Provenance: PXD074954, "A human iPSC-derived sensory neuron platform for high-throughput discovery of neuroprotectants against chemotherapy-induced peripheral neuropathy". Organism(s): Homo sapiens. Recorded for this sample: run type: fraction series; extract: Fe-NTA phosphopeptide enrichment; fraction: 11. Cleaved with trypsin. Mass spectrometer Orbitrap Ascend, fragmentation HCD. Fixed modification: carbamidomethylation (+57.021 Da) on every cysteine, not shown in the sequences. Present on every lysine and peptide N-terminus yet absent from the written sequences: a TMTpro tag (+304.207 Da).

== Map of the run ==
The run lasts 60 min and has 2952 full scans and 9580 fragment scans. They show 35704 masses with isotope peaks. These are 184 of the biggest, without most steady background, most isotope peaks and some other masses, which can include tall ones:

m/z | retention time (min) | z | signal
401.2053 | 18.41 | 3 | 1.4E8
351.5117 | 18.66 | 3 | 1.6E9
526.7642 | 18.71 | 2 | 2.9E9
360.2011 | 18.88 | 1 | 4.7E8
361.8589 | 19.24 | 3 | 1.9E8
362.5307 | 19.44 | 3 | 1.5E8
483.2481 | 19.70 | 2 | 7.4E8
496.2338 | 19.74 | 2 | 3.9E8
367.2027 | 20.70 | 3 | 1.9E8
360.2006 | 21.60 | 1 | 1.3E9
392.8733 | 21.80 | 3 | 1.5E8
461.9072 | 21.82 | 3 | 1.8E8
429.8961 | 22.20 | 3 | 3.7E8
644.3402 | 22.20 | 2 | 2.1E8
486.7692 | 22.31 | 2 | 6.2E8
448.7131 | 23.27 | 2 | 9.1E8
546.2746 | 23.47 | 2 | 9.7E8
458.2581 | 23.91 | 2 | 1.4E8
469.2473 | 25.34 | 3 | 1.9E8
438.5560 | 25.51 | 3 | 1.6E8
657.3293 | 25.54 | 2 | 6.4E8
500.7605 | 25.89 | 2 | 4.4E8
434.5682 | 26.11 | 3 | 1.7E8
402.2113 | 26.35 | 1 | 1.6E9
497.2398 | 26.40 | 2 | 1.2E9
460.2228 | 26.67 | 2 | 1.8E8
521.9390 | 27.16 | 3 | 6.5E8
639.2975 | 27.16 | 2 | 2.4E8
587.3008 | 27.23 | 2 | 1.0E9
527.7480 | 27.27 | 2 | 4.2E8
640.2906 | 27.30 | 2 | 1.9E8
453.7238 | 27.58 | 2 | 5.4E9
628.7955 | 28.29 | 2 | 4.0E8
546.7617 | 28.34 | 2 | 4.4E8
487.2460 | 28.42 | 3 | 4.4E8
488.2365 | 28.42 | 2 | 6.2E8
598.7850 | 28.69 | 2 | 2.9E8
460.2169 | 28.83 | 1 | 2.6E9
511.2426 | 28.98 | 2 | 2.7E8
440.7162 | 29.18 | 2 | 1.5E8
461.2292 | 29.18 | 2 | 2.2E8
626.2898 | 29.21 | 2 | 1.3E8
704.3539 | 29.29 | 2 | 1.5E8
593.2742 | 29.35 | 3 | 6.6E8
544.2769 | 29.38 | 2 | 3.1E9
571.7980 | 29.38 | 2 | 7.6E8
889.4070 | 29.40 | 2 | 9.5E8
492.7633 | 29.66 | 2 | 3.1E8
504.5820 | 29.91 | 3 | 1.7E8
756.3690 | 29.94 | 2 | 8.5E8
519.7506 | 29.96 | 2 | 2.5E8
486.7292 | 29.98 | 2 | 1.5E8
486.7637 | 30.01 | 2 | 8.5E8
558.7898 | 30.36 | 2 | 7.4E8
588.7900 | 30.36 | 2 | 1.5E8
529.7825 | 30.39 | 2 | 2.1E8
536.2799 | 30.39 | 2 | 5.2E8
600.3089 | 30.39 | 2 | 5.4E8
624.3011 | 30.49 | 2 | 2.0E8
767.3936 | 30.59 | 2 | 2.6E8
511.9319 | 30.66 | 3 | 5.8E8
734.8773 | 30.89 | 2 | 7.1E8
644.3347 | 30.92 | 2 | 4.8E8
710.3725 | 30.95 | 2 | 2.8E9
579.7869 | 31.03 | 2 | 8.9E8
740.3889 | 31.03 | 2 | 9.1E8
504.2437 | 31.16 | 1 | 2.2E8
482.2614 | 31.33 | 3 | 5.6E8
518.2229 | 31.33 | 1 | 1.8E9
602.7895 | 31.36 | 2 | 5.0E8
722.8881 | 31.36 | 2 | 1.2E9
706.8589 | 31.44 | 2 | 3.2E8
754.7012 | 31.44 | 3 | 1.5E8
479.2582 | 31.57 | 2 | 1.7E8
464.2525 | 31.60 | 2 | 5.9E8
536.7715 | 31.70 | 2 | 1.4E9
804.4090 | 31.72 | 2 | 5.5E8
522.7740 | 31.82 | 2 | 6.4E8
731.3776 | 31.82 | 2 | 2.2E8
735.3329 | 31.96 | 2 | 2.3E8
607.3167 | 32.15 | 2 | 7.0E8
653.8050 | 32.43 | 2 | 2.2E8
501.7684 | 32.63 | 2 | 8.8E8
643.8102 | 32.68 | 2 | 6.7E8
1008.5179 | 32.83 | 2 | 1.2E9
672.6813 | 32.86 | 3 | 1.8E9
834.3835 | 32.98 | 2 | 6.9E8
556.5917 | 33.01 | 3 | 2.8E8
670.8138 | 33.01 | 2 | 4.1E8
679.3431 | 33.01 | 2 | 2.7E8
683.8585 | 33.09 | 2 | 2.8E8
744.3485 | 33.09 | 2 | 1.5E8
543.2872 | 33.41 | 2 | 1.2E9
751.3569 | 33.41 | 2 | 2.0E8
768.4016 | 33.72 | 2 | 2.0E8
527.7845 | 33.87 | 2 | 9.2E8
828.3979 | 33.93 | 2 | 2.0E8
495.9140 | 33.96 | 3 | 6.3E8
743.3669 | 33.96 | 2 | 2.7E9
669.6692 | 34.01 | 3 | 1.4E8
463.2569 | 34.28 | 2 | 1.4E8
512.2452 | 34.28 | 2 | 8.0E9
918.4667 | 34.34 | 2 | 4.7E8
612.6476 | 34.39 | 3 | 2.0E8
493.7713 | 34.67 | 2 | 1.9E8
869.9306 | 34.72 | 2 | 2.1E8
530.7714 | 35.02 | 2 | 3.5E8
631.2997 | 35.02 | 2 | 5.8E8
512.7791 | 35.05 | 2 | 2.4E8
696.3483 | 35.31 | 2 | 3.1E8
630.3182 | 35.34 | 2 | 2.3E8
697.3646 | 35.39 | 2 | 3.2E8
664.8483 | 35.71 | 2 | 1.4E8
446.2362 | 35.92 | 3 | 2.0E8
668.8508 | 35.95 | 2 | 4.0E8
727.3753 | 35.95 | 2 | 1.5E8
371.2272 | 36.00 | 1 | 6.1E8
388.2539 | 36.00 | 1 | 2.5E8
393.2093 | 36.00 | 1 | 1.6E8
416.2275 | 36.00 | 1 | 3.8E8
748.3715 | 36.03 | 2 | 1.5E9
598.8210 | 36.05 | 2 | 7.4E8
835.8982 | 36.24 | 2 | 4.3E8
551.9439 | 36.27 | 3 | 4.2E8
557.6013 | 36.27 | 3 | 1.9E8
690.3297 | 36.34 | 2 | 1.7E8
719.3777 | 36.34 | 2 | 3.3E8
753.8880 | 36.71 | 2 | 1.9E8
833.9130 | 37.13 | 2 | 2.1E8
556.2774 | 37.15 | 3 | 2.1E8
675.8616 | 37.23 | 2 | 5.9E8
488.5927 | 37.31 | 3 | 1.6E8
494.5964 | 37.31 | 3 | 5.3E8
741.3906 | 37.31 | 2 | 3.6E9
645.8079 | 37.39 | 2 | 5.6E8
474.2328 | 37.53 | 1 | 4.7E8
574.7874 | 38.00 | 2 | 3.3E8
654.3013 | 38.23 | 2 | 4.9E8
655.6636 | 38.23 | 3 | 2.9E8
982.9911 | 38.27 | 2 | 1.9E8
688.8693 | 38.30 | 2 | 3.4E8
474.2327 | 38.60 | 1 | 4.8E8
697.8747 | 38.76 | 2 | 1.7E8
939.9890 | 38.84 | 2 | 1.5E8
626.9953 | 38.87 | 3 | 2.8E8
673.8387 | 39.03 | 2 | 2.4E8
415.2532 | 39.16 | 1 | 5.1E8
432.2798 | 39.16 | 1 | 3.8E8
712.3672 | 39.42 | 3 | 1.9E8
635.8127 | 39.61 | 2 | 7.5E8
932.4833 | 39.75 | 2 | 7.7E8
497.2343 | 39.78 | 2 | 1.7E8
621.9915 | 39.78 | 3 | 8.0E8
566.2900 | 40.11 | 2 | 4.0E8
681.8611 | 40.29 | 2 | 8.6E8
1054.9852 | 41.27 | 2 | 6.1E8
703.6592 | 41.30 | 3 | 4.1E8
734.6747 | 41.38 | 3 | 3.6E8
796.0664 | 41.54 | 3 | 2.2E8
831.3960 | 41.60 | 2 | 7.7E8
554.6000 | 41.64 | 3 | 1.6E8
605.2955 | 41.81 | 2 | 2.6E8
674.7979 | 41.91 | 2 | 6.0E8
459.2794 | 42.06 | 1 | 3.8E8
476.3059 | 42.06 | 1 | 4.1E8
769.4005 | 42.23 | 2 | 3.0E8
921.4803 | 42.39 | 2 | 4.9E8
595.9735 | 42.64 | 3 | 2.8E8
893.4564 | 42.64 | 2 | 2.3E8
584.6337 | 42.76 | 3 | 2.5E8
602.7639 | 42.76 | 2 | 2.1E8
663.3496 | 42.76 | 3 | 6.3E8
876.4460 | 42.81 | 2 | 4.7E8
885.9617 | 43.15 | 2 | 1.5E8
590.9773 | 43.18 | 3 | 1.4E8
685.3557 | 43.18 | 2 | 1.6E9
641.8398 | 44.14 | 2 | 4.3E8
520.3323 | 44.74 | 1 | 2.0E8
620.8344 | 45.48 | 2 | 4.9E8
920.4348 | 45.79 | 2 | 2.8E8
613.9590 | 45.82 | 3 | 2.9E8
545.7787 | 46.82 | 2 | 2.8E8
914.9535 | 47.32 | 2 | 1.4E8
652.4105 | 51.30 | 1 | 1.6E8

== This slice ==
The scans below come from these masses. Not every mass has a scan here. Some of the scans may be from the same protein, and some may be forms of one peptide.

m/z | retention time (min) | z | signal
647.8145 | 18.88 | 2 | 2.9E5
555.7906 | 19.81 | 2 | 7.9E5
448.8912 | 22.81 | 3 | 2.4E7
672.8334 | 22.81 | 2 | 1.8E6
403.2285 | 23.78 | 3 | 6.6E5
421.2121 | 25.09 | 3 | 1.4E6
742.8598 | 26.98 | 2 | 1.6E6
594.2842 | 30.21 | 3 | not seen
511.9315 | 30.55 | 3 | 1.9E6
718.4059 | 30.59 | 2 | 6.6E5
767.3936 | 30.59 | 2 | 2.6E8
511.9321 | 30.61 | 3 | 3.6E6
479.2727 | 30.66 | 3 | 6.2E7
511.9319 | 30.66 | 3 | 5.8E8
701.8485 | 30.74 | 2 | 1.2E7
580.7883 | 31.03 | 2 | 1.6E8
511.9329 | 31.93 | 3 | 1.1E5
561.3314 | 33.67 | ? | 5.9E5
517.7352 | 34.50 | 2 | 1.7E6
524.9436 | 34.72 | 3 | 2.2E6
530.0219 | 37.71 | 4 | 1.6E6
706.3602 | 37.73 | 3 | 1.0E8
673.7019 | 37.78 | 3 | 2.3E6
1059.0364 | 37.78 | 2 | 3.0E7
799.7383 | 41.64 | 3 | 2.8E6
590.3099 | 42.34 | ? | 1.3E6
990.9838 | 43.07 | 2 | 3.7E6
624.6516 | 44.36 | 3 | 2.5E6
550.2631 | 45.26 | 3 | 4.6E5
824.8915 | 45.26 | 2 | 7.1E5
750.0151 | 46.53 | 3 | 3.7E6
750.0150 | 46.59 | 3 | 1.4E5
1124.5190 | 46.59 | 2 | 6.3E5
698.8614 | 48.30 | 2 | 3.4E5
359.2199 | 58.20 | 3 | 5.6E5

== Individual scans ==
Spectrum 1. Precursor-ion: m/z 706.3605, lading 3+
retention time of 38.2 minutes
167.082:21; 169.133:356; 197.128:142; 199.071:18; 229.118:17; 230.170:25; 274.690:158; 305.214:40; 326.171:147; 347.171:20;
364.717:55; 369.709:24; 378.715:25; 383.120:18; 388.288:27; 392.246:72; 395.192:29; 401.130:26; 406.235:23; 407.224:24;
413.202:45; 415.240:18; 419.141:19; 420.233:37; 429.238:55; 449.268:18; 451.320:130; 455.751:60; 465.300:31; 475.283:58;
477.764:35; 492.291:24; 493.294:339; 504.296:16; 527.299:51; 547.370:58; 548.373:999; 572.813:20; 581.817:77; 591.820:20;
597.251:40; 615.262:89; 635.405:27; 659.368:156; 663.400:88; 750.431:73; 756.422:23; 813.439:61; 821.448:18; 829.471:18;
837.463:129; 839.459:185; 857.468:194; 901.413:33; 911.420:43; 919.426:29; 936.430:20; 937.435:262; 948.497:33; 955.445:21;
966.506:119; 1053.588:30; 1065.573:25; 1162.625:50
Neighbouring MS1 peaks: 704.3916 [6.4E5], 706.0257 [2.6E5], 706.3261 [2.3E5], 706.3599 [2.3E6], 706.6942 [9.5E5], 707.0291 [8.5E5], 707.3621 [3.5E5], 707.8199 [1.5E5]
Marked peaks: 169.133 -> int PV-CO, 197.128 -> int PV, 229.118 -> int VE, 274.690 -> y2²⁺, 305.214 -> cleaved tag, 326.171 -> int PVE, 392.246 -> b1, 413.202 -> int PVES, 419.141 -> int ESSD, 451.320 -> y1, 465.300 -> a2, 475.283 -> b2-H2O, 493.294 -> b2, 548.373 -> y2, 572.813 -> y8-H2O²⁺, 581.817 -> y8²⁺, 615.262 -> int PVESSD, 659.368 -> b4-H3PO4, 663.400 -> y3, 750.431 -> y4, 756.422 -> b5-H3PO4, 837.463 -> y5, 857.468 -> b6-H3PO4, 937.435 -> b6-H2O, 948.497 -> y6-H2O, 955.445 -> b6, 966.506 -> y6, 1053.588 -> b8-H3PO4, 1065.573 -> y7, 1162.625 -> y8
Best hit: STPS[Phospho]PTPVESSDPK (confidence 98%)
Protein: Zinc finger protein 358 (ZNF358, Q9NW07)

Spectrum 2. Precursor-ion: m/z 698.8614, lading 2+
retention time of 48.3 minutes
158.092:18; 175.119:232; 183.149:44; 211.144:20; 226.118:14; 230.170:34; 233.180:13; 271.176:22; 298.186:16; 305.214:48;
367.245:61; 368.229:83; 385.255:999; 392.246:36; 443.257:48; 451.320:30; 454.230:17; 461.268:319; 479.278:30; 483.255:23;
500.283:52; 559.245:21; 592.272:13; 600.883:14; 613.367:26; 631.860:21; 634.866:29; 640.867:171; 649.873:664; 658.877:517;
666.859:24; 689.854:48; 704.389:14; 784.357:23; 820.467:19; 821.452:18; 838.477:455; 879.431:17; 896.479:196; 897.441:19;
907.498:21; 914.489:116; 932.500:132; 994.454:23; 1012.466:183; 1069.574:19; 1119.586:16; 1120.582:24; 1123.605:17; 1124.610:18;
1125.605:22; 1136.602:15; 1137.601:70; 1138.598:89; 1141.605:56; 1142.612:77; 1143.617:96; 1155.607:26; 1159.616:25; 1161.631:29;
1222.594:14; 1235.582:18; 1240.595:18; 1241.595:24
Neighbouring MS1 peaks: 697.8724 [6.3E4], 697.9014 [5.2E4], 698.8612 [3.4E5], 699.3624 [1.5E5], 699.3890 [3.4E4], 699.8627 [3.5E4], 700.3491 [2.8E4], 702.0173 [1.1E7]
Marked peaks: 158.092 -> y1-NH3, 175.119 -> y1, 183.149 -> int PL-CO, 211.144 -> int PL, 226.118 -> int PQ, 271.176 -> y2-NH3, 305.214 -> cleaved tag, 367.245 -> y3-H2O, 368.229 -> y3-NH3, 385.255 -> y3, 392.246 -> b1, 454.230 -> int PQLD, 461.268 -> b2-H3PO4, 483.255 -> y4-NH3, 500.283 -> y4, 559.245 -> b2, 613.367 -> y5, 649.873 -> precursor-H3PO4²⁺, 689.854 -> precursor-H2O²⁺, 784.357 -> b4, 820.467 -> y7-H2O, 821.452 -> y7-NH3, 838.477 -> y7, 879.431 -> b5-H2O, 897.441 -> b5, 907.498 -> y8-H3PO4, 914.489 -> b6-H3PO4, 994.454 -> b6-H2O, 1012.466 -> b6, 1222.594 -> b8
Best hit: SS[Phospho]PQLDPLR (confidence 99%)
Protein: Protein LSM14 homolog A (LSM14A, Q8ND56)

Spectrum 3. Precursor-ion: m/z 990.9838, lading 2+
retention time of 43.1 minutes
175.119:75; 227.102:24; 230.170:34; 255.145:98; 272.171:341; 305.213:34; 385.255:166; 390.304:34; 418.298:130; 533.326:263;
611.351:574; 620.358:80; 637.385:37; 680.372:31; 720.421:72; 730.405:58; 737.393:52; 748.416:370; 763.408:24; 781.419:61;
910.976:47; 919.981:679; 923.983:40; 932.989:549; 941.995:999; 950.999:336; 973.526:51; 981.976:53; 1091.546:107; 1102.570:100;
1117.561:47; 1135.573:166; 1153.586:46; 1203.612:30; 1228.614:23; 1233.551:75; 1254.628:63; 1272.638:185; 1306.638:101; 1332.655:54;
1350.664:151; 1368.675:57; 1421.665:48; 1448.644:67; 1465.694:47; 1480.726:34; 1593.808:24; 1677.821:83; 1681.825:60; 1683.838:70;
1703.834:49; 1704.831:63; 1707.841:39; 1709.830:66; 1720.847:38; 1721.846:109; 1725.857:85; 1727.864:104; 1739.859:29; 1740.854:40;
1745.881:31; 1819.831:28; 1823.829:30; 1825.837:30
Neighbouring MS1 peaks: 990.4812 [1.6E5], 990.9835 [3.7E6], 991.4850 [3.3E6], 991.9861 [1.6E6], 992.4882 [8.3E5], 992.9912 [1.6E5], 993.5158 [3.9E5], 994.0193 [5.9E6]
Marked peaks: 175.119 -> y1, 227.102 -> int PE, 255.145 -> y2-NH3, 272.171 -> y2, 305.213 -> cleaved tag, 385.255 -> y3, 390.304 -> a1, 418.298 -> b1, 533.326 -> b2, 611.351 -> y5, 620.358 -> b3, 680.372 -> y6-H3PO4, 720.421 -> a4, 730.405 -> b4-H2O, 748.416 -> b4, 781.419 -> y7-H3PO4, 941.995 -> precursor-H3PO4²⁺, 973.526 -> b6, 981.976 -> precursor-H2O²⁺, 1102.570 -> b7, 1135.573 -> y10-H3PO4, 1203.612 -> b8, 1233.551 -> y10, 1272.638 -> b9-H3PO4, 1350.664 -> y12-H3PO4, 1448.644 -> y12, 1465.694 -> y13-H3PO4
Best hit: LDSQPQETS[Phospho]PELPR (confidence 99%)
Protein: TRAF-type zinc finger domain-containing protein 1 (TRAFD1, O14545)

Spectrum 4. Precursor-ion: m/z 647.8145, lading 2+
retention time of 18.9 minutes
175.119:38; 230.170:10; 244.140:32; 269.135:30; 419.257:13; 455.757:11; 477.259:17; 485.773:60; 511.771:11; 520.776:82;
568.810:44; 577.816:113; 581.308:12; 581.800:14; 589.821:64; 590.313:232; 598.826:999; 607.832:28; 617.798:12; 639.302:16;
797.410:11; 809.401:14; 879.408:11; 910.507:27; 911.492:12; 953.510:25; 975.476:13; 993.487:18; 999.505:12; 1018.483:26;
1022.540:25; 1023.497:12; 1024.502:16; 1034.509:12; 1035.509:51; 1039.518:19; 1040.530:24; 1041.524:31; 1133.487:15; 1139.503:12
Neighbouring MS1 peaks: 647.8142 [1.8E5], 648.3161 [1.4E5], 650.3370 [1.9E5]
Marked peaks: 175.119 -> y1, 244.140 -> y2-H3PO4, 419.257 -> b1, 477.259 -> b5²⁺, 511.771 -> b6-H3PO4²⁺, 598.826 -> precursor-H3PO4²⁺, 639.302 -> precursor-NH3²⁺, 797.410 -> b4, 953.510 -> b5, 1022.540 -> b6-H3PO4
Best hit: NQSYRS[Phospho]R (confidence 98%)
Protein: NF-kappa-B-activating protein (NKAP, Q8N5F7)

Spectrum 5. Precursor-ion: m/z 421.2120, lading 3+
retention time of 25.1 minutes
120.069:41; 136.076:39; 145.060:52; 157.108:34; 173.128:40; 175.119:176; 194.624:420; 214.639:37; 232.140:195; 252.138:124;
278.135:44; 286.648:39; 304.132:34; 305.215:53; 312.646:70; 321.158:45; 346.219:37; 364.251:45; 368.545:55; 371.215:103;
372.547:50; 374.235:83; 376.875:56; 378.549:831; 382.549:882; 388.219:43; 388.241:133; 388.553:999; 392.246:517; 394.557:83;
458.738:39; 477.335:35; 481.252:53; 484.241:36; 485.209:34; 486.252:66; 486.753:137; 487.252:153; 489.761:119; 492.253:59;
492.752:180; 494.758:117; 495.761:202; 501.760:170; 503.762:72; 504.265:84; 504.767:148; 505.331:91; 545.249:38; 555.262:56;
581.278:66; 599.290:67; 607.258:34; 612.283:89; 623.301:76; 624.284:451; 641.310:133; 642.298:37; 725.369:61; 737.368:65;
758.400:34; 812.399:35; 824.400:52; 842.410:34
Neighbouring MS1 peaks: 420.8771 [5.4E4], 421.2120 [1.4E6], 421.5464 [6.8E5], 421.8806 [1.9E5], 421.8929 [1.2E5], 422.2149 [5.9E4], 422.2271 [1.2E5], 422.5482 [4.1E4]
Marked peaks: 157.108 -> y1-H2O, 175.119 -> y1, 194.624 -> y3²⁺, 232.140 -> y2, 252.138 -> y4²⁺, 286.648 -> y5-H3PO4²⁺, 305.215 -> cleaved tag, 364.251 -> a1, 371.215 -> y3-NH3, 388.241 -> y3, 388.553 -> precursor-H3PO4³⁺, 392.246 -> b1, 477.335 -> a2, 505.331 -> b2
Best hit: SLSS[Phospho]DRGR (confidence 85%) or SLS[Phospho]SDRGR (confidence 15%)
Protein: Putative RNA-binding protein 15B (RBM15B, Q8NDT2)

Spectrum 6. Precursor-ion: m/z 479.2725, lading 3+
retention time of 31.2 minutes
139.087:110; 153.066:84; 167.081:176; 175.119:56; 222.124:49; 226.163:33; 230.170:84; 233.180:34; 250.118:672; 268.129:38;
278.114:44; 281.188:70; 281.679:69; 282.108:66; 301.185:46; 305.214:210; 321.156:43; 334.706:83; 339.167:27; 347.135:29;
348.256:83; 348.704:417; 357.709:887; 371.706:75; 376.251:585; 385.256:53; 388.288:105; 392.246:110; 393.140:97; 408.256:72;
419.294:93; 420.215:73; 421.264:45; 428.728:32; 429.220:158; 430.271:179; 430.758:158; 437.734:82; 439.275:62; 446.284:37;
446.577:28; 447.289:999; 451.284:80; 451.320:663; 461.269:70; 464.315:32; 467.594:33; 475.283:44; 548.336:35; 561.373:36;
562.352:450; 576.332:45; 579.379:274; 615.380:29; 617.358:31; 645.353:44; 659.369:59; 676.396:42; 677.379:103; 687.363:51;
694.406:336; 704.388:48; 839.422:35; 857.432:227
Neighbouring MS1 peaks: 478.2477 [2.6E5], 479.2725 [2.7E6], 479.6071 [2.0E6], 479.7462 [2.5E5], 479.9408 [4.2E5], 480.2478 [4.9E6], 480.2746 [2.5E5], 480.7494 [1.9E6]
Marked peaks: 139.087 -> int S[Dehydrated]P-CO, 167.081 -> int S[Dehydrated]P, 226.163 -> y1²⁺, 281.679 -> y2-NH3²⁺, 282.108 -> int S[Dehydrated]PD, 305.214 -> cleaved tag, 348.256 -> a1, 376.251 -> b1, 419.294 -> a2, 447.289 -> b2, 451.320 -> y1, 548.336 -> a3, 562.352 -> y2-NH3, 576.332 -> b3, 579.379 -> y2, 617.358 -> a4, 645.353 -> b4, 676.396 -> y3-H2O, 677.379 -> y3-NH3, 694.406 -> y3, 839.422 -> b6-H2O, 857.432 -> b6
Best hit: AAES[Dehydrated]PDQK (confidence 90%)
Protein: Monocarboxylate transporter 1 (SLC16A1, P53985)

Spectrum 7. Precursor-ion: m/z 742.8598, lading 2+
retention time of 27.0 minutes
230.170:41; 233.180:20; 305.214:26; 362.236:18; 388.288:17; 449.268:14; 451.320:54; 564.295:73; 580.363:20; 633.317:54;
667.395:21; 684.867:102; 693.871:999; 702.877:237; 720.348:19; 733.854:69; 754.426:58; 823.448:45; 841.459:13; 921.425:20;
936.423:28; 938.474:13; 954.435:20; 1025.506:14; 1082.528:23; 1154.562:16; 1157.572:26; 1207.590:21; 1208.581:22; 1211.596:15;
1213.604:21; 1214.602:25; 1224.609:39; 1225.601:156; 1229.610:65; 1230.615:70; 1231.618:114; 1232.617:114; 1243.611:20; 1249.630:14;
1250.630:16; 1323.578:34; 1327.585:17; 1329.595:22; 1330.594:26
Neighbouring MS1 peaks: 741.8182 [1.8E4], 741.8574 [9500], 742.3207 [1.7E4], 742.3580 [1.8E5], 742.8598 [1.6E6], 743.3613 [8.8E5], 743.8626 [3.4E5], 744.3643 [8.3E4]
Marked peaks: 305.214 -> cleaved tag, 362.236 -> b1, 449.268 -> b2, 451.320 -> y1, 564.295 -> b3, 580.363 -> y2, 633.317 -> b4-H3PO4, 667.395 -> y3, 693.871 -> precursor-H3PO4²⁺, 720.348 -> b5-H3PO4, 733.854 -> precursor-H2O²⁺, 754.426 -> y4, 823.448 -> y5-H3PO4, 921.425 -> y5, 936.423 -> b7-H3PO4, 938.474 -> y6-H3PO4, 1025.506 -> y7-H3PO4
Best hit: GSDS[Phospho]SSEK (confidence 98%)
Protein: Protein Aster-A (GRAMD1A, Q96CP6)

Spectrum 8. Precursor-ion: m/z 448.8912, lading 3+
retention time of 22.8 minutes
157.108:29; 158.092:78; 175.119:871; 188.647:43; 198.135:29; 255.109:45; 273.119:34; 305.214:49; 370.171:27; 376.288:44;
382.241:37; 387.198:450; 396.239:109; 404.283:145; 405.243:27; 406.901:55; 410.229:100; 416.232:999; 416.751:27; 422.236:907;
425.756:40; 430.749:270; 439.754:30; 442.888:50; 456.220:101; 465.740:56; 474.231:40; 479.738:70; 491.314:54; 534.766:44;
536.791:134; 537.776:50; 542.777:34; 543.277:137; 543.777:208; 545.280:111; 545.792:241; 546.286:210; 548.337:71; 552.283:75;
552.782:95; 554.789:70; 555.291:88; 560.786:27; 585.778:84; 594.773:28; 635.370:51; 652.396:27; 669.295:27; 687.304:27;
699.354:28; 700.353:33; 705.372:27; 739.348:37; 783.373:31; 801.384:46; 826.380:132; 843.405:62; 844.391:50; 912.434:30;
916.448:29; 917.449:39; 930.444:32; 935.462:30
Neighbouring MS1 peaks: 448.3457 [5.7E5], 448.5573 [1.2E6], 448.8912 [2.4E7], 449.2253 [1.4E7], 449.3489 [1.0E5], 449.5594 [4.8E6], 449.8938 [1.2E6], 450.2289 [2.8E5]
Marked peaks: 157.108 -> y1-H2O, 158.092 -> y1-NH3, 175.119 -> y1, 273.119 -> y2-NH3, 305.214 -> cleaved tag, 370.171 -> y3-NH3, 376.288 -> a1, 387.198 -> y3, 396.239 -> b5²⁺, 404.283 -> b1, 416.232 -> precursor-H3PO4³⁺, 430.749 -> b6-H3PO4²⁺, 442.888 -> precursor-H2O³⁺, 456.220 -> y4-H3PO4, 479.738 -> b6²⁺, 491.314 -> b2, 536.791 -> b8-H3PO4²⁺, 548.337 -> b3, 585.778 -> b8²⁺, 635.370 -> b4, 699.354 -> y6-H3PO4, 843.405 -> y8-H3PO4
Best hit: VSGSRS[Phospho]PDR (confidence 98%)
Protein: NF-kappa-B-activating protein (NKAP, Q8N5F7)

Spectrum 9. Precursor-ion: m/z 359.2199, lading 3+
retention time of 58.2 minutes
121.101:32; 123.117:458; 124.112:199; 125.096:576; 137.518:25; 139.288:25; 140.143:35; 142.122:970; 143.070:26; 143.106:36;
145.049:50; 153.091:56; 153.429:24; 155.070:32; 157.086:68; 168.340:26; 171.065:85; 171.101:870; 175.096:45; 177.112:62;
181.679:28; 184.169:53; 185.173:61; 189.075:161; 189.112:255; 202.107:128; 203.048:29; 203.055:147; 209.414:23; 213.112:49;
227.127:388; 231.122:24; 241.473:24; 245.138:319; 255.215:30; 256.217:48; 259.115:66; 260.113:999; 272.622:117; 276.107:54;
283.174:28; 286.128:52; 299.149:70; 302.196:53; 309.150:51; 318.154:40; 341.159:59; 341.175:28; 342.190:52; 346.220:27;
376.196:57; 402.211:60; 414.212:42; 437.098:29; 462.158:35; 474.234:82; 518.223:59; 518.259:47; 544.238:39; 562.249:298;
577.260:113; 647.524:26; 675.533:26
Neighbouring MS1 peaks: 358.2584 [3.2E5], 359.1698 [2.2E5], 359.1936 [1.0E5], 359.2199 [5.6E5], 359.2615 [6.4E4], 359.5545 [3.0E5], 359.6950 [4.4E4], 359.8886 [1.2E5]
Marked peaks: nothing assigned
Best hit: none found

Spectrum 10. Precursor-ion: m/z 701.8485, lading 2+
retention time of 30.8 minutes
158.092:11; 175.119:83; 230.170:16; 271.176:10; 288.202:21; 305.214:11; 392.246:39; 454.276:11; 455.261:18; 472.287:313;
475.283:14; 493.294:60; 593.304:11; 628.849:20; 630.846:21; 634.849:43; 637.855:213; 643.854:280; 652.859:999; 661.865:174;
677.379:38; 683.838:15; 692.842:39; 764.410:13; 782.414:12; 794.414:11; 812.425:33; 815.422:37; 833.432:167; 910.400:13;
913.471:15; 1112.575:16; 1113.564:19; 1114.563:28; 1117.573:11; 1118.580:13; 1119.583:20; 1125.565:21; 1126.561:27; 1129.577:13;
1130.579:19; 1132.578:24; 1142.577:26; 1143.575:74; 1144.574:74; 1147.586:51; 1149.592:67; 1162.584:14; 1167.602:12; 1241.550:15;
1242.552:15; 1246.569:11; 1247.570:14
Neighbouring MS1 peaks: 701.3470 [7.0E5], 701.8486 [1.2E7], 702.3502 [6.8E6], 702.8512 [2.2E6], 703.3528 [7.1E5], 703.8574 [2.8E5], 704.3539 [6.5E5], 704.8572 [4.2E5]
Marked peaks: 158.092 -> y1-NH3, 175.119 -> y1, 271.176 -> y2-NH3, 288.202 -> y2, 305.214 -> cleaved tag, 392.246 -> b1, 454.276 -> y4-H2O, 455.261 -> y4-NH3, 472.287 -> y4, 475.283 -> b2-H2O, 493.294 -> b2, 652.859 -> precursor-H3PO4²⁺, 677.379 -> b4, 692.842 -> precursor-H2O²⁺, 764.410 -> b5, 812.425 -> y8-H3PO4, 833.432 -> b6-H3PO4, 910.400 -> y8, 913.471 -> y9-H3PO4
Best hit: STPSSS[Phospho]PSLR (confidence 99%)
Protein: Protein Aster-A (GRAMD1A, Q96CP6)

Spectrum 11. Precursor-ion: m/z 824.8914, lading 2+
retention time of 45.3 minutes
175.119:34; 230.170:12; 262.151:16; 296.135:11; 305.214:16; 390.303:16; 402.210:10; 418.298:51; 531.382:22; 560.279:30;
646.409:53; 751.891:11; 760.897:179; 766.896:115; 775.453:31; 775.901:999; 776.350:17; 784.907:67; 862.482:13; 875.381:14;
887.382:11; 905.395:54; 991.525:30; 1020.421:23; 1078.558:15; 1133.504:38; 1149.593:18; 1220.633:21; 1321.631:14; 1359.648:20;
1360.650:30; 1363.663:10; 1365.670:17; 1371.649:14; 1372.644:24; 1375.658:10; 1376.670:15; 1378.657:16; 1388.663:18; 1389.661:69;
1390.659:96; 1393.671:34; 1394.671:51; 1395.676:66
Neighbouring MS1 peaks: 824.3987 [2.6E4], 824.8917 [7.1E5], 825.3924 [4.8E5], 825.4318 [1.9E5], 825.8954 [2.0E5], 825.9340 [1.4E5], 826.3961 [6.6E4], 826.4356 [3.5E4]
Marked peaks: 175.119 -> y1, 262.151 -> y2, 305.214 -> cleaved tag, 390.303 -> a1, 402.210 -> y4-H3PO4, 418.298 -> b1, 531.382 -> b2, 560.279 -> y6-H3PO4, 646.409 -> b3, 775.453 -> b4, 775.901 -> precursor-H3PO4²⁺, 776.350 -> y8-H3PO4, 862.482 -> b5, 905.395 -> y9-H3PO4, 991.525 -> b6, 1020.421 -> y10-H3PO4, 1078.558 -> b7, 1133.504 -> y11-H3PO4, 1149.593 -> b8, 1220.633 -> b9
Best hit: LLDESESAAS[Phospho]SR (confidence 95%) or LLDESESAASS[Phospho]R (confidence 5%)
Protein: Mesoderm induction early response protein 1 (MIER1, Q8N108)

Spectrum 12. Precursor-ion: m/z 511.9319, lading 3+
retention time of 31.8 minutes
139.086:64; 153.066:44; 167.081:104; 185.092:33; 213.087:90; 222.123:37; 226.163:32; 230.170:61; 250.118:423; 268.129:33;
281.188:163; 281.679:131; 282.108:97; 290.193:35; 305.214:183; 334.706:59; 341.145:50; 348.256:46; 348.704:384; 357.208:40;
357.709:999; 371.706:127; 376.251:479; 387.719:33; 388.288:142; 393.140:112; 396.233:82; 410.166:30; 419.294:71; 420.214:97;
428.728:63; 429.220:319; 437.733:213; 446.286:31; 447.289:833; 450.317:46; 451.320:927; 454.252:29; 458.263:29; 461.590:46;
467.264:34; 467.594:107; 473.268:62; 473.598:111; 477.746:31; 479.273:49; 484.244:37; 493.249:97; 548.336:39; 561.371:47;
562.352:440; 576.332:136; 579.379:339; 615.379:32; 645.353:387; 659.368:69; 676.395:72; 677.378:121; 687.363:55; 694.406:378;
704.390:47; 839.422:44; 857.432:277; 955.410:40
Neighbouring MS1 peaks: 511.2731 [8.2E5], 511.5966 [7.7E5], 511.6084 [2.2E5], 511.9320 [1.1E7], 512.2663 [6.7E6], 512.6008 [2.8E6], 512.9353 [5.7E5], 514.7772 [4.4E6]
Compared with scan 6, the neutral mass is about 97.98 Da heavier. Recurring here: scan 6's b1, b2, b3, y1, y1²⁺, y2 and y3. Shifted by that mass: scan 6's b6 to 955.410.
Marked peaks: 185.092 -> int PD-CO, 213.087 -> int PD, 226.163 -> y1²⁺, 281.679 -> y2-NH3²⁺, 290.193 -> y2²⁺, 305.214 -> cleaved tag, 341.145 -> int PDQ, 348.256 -> a1, 376.251 -> b1, 387.719 -> y4-NH3²⁺, 396.233 -> y4²⁺, 419.294 -> a2, 447.289 -> b2, 451.320 -> y1, 479.273 -> precursor-H3PO4³⁺, 548.336 -> a3, 561.371 -> y2-H2O, 562.352 -> y2-NH3, 576.332 -> b3, 579.379 -> y2, 645.353 -> b4-H3PO4, 676.395 -> y3-H2O, 677.378 -> y3-NH3, 694.406 -> y3, 857.432 -> b6-H3PO4, 955.410 -> b6
Best hit: AAES[Phospho]PDQK (confidence 99%)
Protein: Monocarboxylate transporter 1 (SLC16A1, P53985)

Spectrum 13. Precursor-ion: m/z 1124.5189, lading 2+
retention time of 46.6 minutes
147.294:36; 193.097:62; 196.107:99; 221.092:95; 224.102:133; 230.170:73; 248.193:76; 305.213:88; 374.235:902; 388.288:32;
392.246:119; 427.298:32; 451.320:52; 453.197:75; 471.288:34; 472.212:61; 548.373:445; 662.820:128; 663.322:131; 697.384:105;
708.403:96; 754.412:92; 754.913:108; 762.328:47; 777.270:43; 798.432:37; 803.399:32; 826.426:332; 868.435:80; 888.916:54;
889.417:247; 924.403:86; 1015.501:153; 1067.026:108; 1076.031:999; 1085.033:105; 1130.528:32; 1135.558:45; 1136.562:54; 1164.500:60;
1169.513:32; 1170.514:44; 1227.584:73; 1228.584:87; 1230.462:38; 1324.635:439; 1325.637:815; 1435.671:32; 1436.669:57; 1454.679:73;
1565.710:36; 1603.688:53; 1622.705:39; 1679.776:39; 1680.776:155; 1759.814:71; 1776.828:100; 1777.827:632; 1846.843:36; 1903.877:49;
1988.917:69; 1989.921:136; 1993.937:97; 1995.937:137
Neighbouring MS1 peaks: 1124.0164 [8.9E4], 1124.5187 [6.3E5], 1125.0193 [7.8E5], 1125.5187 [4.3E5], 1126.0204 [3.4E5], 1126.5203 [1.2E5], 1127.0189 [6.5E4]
Marked peaks: 305.213 -> cleaved tag, 451.320 -> y1, 453.197 -> int PPEE, 471.288 -> b2-H3PO4, 472.212 -> b1, 548.373 -> y2, 662.820 -> y8²⁺, 663.322 -> y8²⁺ 13C, 697.384 -> b4-H3PO4, 708.403 -> y3, 777.270 -> int PPDFCC, 826.426 -> b5-H3PO4, 868.435 -> y4, 888.916 -> y12²⁺, 924.403 -> b5, 1015.501 -> y5, 1130.528 -> y6, 1135.558 -> b8-H3PO4, 1136.562 -> b8-H3PO4 13C, 1227.584 -> y7, 1228.584 -> y7 13C, 1324.635 -> y8, 1435.671 -> y9-H2O, 1679.776 -> y11, 1759.814 -> y12-NH3, 1776.828 -> y12
Best hit: S[Phospho]PPEEPPDFCCPK (confidence 99%)
Protein: NF-kappa-B essential modulator (IKBKG, Q9Y6K9)

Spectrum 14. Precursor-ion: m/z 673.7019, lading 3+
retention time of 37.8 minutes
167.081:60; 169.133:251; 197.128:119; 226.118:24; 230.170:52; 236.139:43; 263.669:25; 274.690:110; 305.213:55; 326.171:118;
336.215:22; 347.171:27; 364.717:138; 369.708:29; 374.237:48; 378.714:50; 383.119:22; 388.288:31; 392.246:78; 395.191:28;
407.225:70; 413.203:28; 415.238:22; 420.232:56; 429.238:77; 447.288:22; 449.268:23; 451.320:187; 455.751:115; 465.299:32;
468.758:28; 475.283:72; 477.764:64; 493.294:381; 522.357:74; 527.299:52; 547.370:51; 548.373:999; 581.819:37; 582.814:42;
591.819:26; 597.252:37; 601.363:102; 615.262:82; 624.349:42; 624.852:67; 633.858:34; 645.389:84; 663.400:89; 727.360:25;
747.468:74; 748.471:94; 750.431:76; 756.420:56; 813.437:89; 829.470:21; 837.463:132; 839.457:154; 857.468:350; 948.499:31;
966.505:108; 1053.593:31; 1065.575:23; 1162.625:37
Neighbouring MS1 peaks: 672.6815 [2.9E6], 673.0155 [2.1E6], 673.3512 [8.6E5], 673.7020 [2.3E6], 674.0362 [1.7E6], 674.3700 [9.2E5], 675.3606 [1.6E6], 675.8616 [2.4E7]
Compared with scan 1, this peptide measures about 97.98 Da lighter. Recurring here: that scan's y2²⁺, y3, y4, y5, y6, y7, y8 and y8²⁺. Moved by the same mass: that scan's b6 to 857.468.
Marked peaks: 167.081 -> int PS[Dehydrated], 169.133 -> int PV-CO, 197.128 -> int PV, 274.690 -> y2²⁺, 305.213 -> cleaved tag, 326.171 -> int PVE, 392.246 -> b1, 413.203 -> int PVES, 451.320 -> y1, 465.299 -> a2, 475.283 -> b2-H2O, 493.294 -> b2, 548.373 -> y2, 581.819 -> y8²⁺, 615.262 -> int PVESSD, 645.389 -> y3-H2O, 663.400 -> y3, 750.431 -> y4, 756.420 -> b5, 829.470 -> a6, 837.463 -> y5, 839.457 -> b6-H2O, 857.468 -> b6, 948.499 -> y6-H2O, 966.505 -> y6, 1053.593 -> b8, 1065.575 -> y7, 1162.625 -> y8
Best hit: STPS[Dehydrated]PTPVESSDPK (confidence 80%)
Protein: Zinc finger protein 358 (ZNF358, Q9NW07), if the peptide is right

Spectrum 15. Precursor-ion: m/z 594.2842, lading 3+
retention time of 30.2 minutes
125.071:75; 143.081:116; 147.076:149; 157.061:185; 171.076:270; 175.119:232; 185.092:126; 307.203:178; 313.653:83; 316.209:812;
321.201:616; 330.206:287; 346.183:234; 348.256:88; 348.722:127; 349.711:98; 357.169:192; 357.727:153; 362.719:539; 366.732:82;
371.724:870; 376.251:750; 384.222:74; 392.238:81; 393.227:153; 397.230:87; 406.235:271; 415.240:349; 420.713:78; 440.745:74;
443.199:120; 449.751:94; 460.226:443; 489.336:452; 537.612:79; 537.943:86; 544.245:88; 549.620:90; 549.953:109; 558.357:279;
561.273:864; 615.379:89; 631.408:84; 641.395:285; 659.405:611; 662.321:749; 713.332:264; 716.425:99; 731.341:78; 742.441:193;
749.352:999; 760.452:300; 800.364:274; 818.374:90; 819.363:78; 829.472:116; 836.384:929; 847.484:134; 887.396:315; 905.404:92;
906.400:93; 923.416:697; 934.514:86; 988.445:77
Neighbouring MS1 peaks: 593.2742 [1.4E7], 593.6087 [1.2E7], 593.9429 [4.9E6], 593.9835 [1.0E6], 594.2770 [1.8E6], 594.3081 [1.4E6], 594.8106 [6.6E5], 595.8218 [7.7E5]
Marked peaks: 175.119 -> y1, 346.183 -> y3, 348.256 -> a1, 376.251 -> b1, 443.199 -> y4-NH3, 460.226 -> y4, 489.336 -> b2, 544.245 -> y5-NH3, 558.357 -> b3-H3PO4, 561.273 -> y5, 659.405 -> b4-H3PO4, 662.321 -> y6, 731.341 -> y7-H2O, 749.352 -> y7, 760.452 -> b5-H3PO4, 818.374 -> y8-H2O, 819.363 -> y8-NH3, 836.384 -> y8, 847.484 -> b6-H3PO4, 905.404 -> y9-H2O, 906.400 -> y9-H2O 13C, 923.416 -> y9, 934.514 -> b7-H3PO4
Best hit: ALS[Phospho]TTSSSTTNGNR (confidence 95%) or ALST[Phospho]TSSSTTNGNR (confidence 5%)
Protein: Cerebral cavernous malformations 2 protein (CCM2, Q9BSQ5)

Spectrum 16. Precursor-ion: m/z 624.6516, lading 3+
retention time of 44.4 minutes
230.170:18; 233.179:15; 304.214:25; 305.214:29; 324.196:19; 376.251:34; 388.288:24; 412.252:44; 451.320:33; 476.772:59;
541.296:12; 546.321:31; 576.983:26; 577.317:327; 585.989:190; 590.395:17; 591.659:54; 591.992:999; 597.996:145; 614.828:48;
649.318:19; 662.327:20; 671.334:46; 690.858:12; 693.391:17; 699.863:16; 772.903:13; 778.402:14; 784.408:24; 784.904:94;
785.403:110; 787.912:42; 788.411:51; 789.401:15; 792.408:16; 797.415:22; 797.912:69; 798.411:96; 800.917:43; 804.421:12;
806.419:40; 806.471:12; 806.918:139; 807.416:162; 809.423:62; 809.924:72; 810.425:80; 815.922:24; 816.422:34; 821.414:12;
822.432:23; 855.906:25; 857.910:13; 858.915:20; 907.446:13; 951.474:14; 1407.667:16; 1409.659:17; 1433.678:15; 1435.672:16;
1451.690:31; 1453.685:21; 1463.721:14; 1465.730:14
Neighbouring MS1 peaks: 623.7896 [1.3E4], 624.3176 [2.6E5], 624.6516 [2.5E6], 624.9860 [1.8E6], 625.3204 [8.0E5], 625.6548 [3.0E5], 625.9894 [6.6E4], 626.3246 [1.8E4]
Marked peaks: 304.214 -> y2²⁺, 305.214 -> cleaved tag, 376.251 -> b1, 412.252 -> y4²⁺, 451.320 -> y1, 476.772 -> y5²⁺, 541.296 -> y6²⁺, 546.321 -> b3-H3PO4, 590.395 -> y2-NH3, 591.992 -> precursor-H3PO4³⁺, 614.828 -> y7²⁺, 662.327 -> b9-H3PO4²⁺, 693.391 -> b4-H3PO4, 699.863 -> y9-H3PO4²⁺, 806.471 -> y4-NH3, 822.432 -> b5-H3PO4, 951.474 -> b6-H3PO4
Best hit: ATS[Phospho]FEESERK (confidence 70%) or AT[Phospho]SFEESERK (confidence 30%)
Protein: Rho GTPase-activating protein 29 (ARHGAP29, Q52LW3)

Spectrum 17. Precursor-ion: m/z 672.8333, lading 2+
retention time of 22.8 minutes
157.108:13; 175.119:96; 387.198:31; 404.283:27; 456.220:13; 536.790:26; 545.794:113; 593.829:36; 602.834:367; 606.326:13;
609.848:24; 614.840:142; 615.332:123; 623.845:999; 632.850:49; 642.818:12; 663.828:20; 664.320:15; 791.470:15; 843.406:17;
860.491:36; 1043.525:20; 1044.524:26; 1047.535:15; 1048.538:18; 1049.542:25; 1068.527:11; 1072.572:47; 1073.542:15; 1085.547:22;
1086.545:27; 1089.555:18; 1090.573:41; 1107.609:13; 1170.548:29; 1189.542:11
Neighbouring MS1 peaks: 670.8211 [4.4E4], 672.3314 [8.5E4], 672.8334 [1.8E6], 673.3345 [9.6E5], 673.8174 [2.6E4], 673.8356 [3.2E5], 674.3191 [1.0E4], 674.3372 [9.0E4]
Same neutral mass as scan 8, in a different charge state and at about the same time. The peaks in common include that scan's b1, y1 and y3.
Marked peaks: 157.108 -> y1-H2O, 175.119 -> y1, 387.198 -> y3, 404.283 -> b1, 456.220 -> y4-H3PO4, 536.790 -> b8-H3PO4²⁺, 623.845 -> precursor-H3PO4²⁺, 663.828 -> precursor-H2O²⁺, 664.320 -> precursor-NH3²⁺, 791.470 -> b5, 843.406 -> y8-H3PO4, 860.491 -> b6-H3PO4, 1072.572 -> b8-H3PO4, 1170.548 -> b8
Best hit: VSGSRS[Phospho]PDR (confidence 98%)
Protein: NF-kappa-B-activating protein (NKAP, Q8N5F7)

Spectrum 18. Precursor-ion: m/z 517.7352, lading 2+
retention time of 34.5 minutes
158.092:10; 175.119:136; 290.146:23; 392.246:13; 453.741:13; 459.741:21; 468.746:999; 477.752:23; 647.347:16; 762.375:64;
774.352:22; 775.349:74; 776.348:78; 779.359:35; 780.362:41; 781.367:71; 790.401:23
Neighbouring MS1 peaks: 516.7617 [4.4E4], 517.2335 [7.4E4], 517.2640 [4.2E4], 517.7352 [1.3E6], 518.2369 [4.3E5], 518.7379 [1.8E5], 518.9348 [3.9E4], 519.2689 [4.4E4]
Marked peaks: nothing assigned
Best hit: not identified

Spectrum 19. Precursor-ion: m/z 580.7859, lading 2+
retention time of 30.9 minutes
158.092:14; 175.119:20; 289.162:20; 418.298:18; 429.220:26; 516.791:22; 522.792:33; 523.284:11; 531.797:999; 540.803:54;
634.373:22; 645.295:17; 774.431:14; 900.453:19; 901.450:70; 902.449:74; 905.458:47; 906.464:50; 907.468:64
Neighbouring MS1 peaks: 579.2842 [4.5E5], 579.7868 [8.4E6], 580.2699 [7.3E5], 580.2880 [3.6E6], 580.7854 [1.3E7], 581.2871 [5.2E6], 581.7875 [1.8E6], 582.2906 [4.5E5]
Marked peaks: 158.092 -> y1-NH3, 175.119 -> y1, 289.162 -> y3, 418.298 -> b1, 429.220 -> y5-H3PO4, 531.797 -> precursor-H3PO4²⁺, 634.373 -> b3, 645.295 -> y7-H3PO4, 774.431 -> b5-H3PO4
Best hit: LSEAS[Phospho]GGR (confidence 98%)
Protein: Zinc finger CCCH domain-containing protein 15 (ZC3H15, Q8WU90)

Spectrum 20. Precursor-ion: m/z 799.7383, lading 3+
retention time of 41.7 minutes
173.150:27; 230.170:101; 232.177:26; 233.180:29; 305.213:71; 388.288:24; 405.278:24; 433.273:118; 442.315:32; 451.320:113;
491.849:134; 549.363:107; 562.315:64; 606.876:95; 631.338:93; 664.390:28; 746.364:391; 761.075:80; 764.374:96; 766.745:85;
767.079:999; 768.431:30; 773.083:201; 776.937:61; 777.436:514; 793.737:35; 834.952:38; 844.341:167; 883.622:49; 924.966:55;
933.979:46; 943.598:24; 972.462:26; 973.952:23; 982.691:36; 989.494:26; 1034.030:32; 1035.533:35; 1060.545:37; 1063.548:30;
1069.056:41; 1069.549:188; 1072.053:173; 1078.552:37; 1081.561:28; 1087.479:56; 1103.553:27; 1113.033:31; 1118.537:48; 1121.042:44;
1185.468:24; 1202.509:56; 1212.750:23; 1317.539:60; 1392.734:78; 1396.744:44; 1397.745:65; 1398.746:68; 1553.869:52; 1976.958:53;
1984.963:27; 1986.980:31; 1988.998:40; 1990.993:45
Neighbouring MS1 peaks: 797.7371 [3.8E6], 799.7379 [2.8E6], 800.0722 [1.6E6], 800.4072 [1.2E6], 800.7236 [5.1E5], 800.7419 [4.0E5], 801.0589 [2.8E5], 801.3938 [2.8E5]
Marked peaks: 305.213 -> cleaved tag, 405.278 -> a1, 433.273 -> b1, 442.315 -> y2²⁺, 451.320 -> y1, 491.849 -> y3²⁺, 549.363 -> y4²⁺, 562.315 -> b2, 606.876 -> y5²⁺, 631.338 -> b3-H3PO4, 664.390 -> y6²⁺, 746.364 -> b4-H3PO4, 767.079 -> precursor-H3PO4³⁺, 768.431 -> y8-H2O²⁺, 777.436 -> y8²⁺, 793.737 -> precursor-H2O³⁺, 834.952 -> y9²⁺, 844.341 -> b4, 883.622 -> y2, 924.966 -> b11-H3PO4²⁺, 933.979 -> y11-H3PO4²⁺, 972.462 -> b6-H3PO4, 973.952 -> b11²⁺, 982.691 -> y3, 1087.479 -> b7-H3PO4, 1185.468 -> b7, 1202.509 -> b8-H3PO4, 1212.750 -> y5, 1317.539 -> b9-H3PO4, 1553.869 -> y8
Best hit: QES[Phospho]DPEDDDVKK (confidence 99%)
Protein: Pinin (PNN, Q9H307)

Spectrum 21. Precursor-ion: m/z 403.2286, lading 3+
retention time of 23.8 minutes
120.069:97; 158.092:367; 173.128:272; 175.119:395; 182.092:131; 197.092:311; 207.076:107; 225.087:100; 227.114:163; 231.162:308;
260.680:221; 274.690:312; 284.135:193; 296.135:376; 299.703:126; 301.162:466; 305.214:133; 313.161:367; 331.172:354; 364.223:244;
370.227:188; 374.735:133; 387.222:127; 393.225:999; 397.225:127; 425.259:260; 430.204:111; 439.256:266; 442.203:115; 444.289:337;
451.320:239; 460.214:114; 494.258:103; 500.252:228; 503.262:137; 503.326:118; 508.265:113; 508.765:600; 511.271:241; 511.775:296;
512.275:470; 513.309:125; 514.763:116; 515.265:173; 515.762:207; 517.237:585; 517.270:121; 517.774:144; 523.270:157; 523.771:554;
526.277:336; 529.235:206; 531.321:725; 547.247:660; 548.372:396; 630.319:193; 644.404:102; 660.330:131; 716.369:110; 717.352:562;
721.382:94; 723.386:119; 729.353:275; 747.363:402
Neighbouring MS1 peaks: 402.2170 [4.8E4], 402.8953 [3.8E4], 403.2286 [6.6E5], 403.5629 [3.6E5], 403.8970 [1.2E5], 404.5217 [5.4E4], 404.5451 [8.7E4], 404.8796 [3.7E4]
Marked peaks: 158.092 -> y1-NH3, 175.119 -> y1, 227.114 -> y2-NH3, 231.162 -> b1²⁺, 305.214 -> cleaved tag, 313.161 -> y3-H2O, 331.172 -> y3, 374.735 -> b4²⁺, 397.225 -> precursor-H2O³⁺, 439.256 -> b5²⁺, 442.203 -> y4-H2O, 460.214 -> y4, 508.765 -> b7-NH3²⁺, 529.235 -> y5-H2O, 531.321 -> b2-NH3, 547.247 -> y5, 644.404 -> b3-NH3, 660.330 -> y6, 729.353 -> y7-H2O, 747.363 -> y7
Best hit: RSISESS[Dehydrated]R (confidence 80%) or RSISES[Dehydrated]SR (confidence 10%)
Protein: Pinin (PNN, Q9H307)

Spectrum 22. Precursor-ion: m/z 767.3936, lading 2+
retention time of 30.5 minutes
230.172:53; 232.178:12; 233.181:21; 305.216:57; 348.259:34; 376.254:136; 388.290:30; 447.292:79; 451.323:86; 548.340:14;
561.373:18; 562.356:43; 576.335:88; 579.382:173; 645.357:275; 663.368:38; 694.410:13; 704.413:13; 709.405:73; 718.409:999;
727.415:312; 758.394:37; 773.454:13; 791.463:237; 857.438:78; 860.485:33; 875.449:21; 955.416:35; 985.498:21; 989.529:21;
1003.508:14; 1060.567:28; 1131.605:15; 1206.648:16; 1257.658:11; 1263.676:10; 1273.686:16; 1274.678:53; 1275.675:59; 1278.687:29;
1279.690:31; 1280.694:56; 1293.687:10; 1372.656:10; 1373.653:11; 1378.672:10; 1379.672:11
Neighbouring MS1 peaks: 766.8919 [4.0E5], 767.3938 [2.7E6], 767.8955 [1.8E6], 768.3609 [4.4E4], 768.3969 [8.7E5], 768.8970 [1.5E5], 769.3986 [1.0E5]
The same neutral mass as scan 12, at another charge. Recurring here: scan 12's b1, b2, b3, b6, y1, y2 and y3.
Marked peaks: 305.216 -> cleaved tag, 348.259 -> a1, 376.254 -> b1, 447.292 -> b2, 451.323 -> y1, 548.340 -> a3, 561.373 -> y2-H2O, 562.356 -> y2-NH3, 576.335 -> b3, 579.382 -> y2, 645.357 -> b4-H3PO4, 694.410 -> y3, 718.409 -> precursor-H3PO4²⁺, 758.394 -> precursor-H2O²⁺, 773.454 -> y4-H2O, 791.463 -> y4, 857.438 -> b6-H3PO4, 860.485 -> y5-H3PO4, 955.416 -> b6, 985.498 -> b7-H3PO4, 989.529 -> y6-H3PO4, 1060.567 -> y7-H3PO4
Best hit: AAES[Phospho]PDQK (confidence 99%)
Protein: Monocarboxylate transporter 1 (SLC16A1, P53985)

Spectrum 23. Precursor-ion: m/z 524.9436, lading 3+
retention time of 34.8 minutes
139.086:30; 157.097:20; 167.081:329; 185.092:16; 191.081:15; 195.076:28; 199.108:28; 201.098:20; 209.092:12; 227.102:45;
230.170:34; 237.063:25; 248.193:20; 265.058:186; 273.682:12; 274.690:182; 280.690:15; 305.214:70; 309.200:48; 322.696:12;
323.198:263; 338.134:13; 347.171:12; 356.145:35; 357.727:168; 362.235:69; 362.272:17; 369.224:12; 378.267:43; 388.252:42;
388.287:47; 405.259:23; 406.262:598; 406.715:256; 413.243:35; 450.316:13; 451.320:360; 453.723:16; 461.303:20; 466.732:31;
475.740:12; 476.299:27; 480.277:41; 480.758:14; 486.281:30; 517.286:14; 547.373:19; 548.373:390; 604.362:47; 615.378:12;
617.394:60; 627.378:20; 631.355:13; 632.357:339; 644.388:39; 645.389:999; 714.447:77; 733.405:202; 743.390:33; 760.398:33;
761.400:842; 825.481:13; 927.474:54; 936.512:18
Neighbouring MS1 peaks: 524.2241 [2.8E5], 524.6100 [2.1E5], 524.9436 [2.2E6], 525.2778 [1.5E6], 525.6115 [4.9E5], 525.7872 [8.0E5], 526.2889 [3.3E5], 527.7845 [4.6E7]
Marked peaks: 199.108 -> int PE-CO, 209.092 -> int PE-H2O, 227.102 -> int PE, 237.063 -> int PS[Phospho]-CO, 265.058 -> int PS[Phospho], 274.690 -> y2²⁺, 305.214 -> cleaved tag, 309.200 -> y3-H3PO4²⁺, 338.134 -> int PEE-H2O, 356.145 -> int PEE, 357.727 -> y4-H3PO4²⁺, 378.267 -> a1, 406.262 -> b1, 406.715 -> y4²⁺, 451.320 -> y1, 548.373 -> y2, 604.362 -> a3, 617.394 -> y3-H3PO4, 632.357 -> b3, 714.447 -> y4-H3PO4, 733.405 -> a4, 743.390 -> b4-H2O, 761.400 -> b4, 927.474 -> b6-H3PO4
Best hit: TPEEPS[Phospho]PK (confidence 99%)
Protein: GDP-fucose transporter 1 (SLC35C1, Q96A29)

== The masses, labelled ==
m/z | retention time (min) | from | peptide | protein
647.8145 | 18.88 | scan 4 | NQSYRS[Phospho]R | NKAP
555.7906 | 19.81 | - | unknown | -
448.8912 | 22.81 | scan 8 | VSGSRS[Phospho]PDR | NKAP
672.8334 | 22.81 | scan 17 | VSGSRS[Phospho]PDR | NKAP
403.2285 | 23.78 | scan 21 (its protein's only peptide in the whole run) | RSISESS[Dehydrated]R (site uncertain) | PNN (rests on one peptide)
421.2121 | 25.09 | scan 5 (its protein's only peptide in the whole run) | SLSS[Phospho]DRGR (site uncertain) | RBM15B (rests on one peptide)
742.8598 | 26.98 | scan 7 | GSDS[Phospho]SSEK | GRAMD1A
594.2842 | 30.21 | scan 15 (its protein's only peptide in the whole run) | ALS[Phospho]TTSSSTTNGNR (site uncertain) | CCM2 (rests on one peptide)
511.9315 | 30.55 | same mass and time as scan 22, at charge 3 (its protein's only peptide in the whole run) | AAES[Phospho]PDQK | SLC16A1 (rests on one peptide)
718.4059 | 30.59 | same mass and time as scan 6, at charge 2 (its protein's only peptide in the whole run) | AAES[Dehydrated]PDQK | SLC16A1 (rests on one peptide)
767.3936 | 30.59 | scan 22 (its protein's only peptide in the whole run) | AAES[Phospho]PDQK | SLC16A1 (rests on one peptide)
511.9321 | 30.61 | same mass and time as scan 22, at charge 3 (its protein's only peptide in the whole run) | AAES[Phospho]PDQK | SLC16A1 (rests on one peptide)
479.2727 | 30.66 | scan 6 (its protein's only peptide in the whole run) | AAES[Dehydrated]PDQK | SLC16A1 (rests on one peptide)
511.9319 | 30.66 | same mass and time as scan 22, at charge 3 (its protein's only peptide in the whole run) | AAES[Phospho]PDQK | SLC16A1 (rests on one peptide)
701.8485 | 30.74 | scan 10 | STPSSS[Phospho]PSLR | GRAMD1A
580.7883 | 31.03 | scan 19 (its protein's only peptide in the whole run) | LSEAS[Phospho]GGR | ZC3H15 (rests on one peptide)
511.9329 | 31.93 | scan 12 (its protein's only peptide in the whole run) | AAES[Phospho]PDQK | SLC16A1 (rests on one peptide)
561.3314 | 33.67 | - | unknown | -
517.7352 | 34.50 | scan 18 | unknown | -
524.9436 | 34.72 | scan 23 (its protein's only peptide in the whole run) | TPEEPS[Phospho]PK | SLC35C1 (rests on one peptide)
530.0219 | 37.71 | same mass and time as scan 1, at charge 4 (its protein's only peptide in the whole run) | STPS[Phospho]PTPVESSDPK | ZNF358 (rests on one peptide)
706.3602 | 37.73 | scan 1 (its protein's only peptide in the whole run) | STPS[Phospho]PTPVESSDPK | ZNF358 (rests on one peptide)
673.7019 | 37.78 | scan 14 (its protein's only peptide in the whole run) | STPS[Dehydrated]PTPVESSDPK (uncertain) | ZNF358, if the peptide is right (rests on one peptide)
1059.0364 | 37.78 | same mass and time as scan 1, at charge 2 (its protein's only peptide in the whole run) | STPS[Phospho]PTPVESSDPK | ZNF358 (rests on one peptide)
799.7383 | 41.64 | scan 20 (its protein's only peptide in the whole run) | QES[Phospho]DPEDDDVKK | PNN (rests on one peptide)
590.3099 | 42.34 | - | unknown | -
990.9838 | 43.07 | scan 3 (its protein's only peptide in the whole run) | LDSQPQETS[Phospho]PELPR | TRAFD1 (rests on one peptide)
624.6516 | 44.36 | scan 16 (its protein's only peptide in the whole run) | ATS[Phospho]FEESERK (site uncertain) | ARHGAP29 (rests on one peptide)
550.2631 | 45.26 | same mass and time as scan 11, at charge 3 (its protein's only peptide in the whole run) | LLDESESAAS[Phospho]SR (site uncertain) | MIER1 (rests on one peptide)
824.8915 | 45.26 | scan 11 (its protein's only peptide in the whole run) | LLDESESAAS[Phospho]SR (site uncertain) | MIER1 (rests on one peptide)
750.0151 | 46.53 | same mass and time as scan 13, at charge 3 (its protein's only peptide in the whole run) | S[Phospho]PPEEPPDFCCPK | IKBKG (rests on one peptide)
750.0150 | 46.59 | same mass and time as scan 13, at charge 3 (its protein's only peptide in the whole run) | S[Phospho]PPEEPPDFCCPK | IKBKG (rests on one peptide)
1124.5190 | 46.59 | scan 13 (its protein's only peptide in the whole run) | S[Phospho]PPEEPPDFCCPK | IKBKG (rests on one peptide)
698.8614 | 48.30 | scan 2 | SS[Phospho]PQLDPLR | LSM14A
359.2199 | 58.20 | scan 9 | unknown | -

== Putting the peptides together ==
- Scans 4, 8 and 17: 2 peptides of NF-kappa-B-activating protein (NKAP, Q8N5F7). These scans cover residues 4-12 and 69-75 of its 415 residues.
- Scans 7 and 10: 2 peptides of Protein Aster-A (GRAMD1A, Q96CP6). These scans cover residues 11-20 and 44-51 of its 724 residues.
- Scans 20 and 21: 2 peptides of Pinin (PNN, Q9H307). These scans cover residues 98-109 and 689-696 of its 717 residues.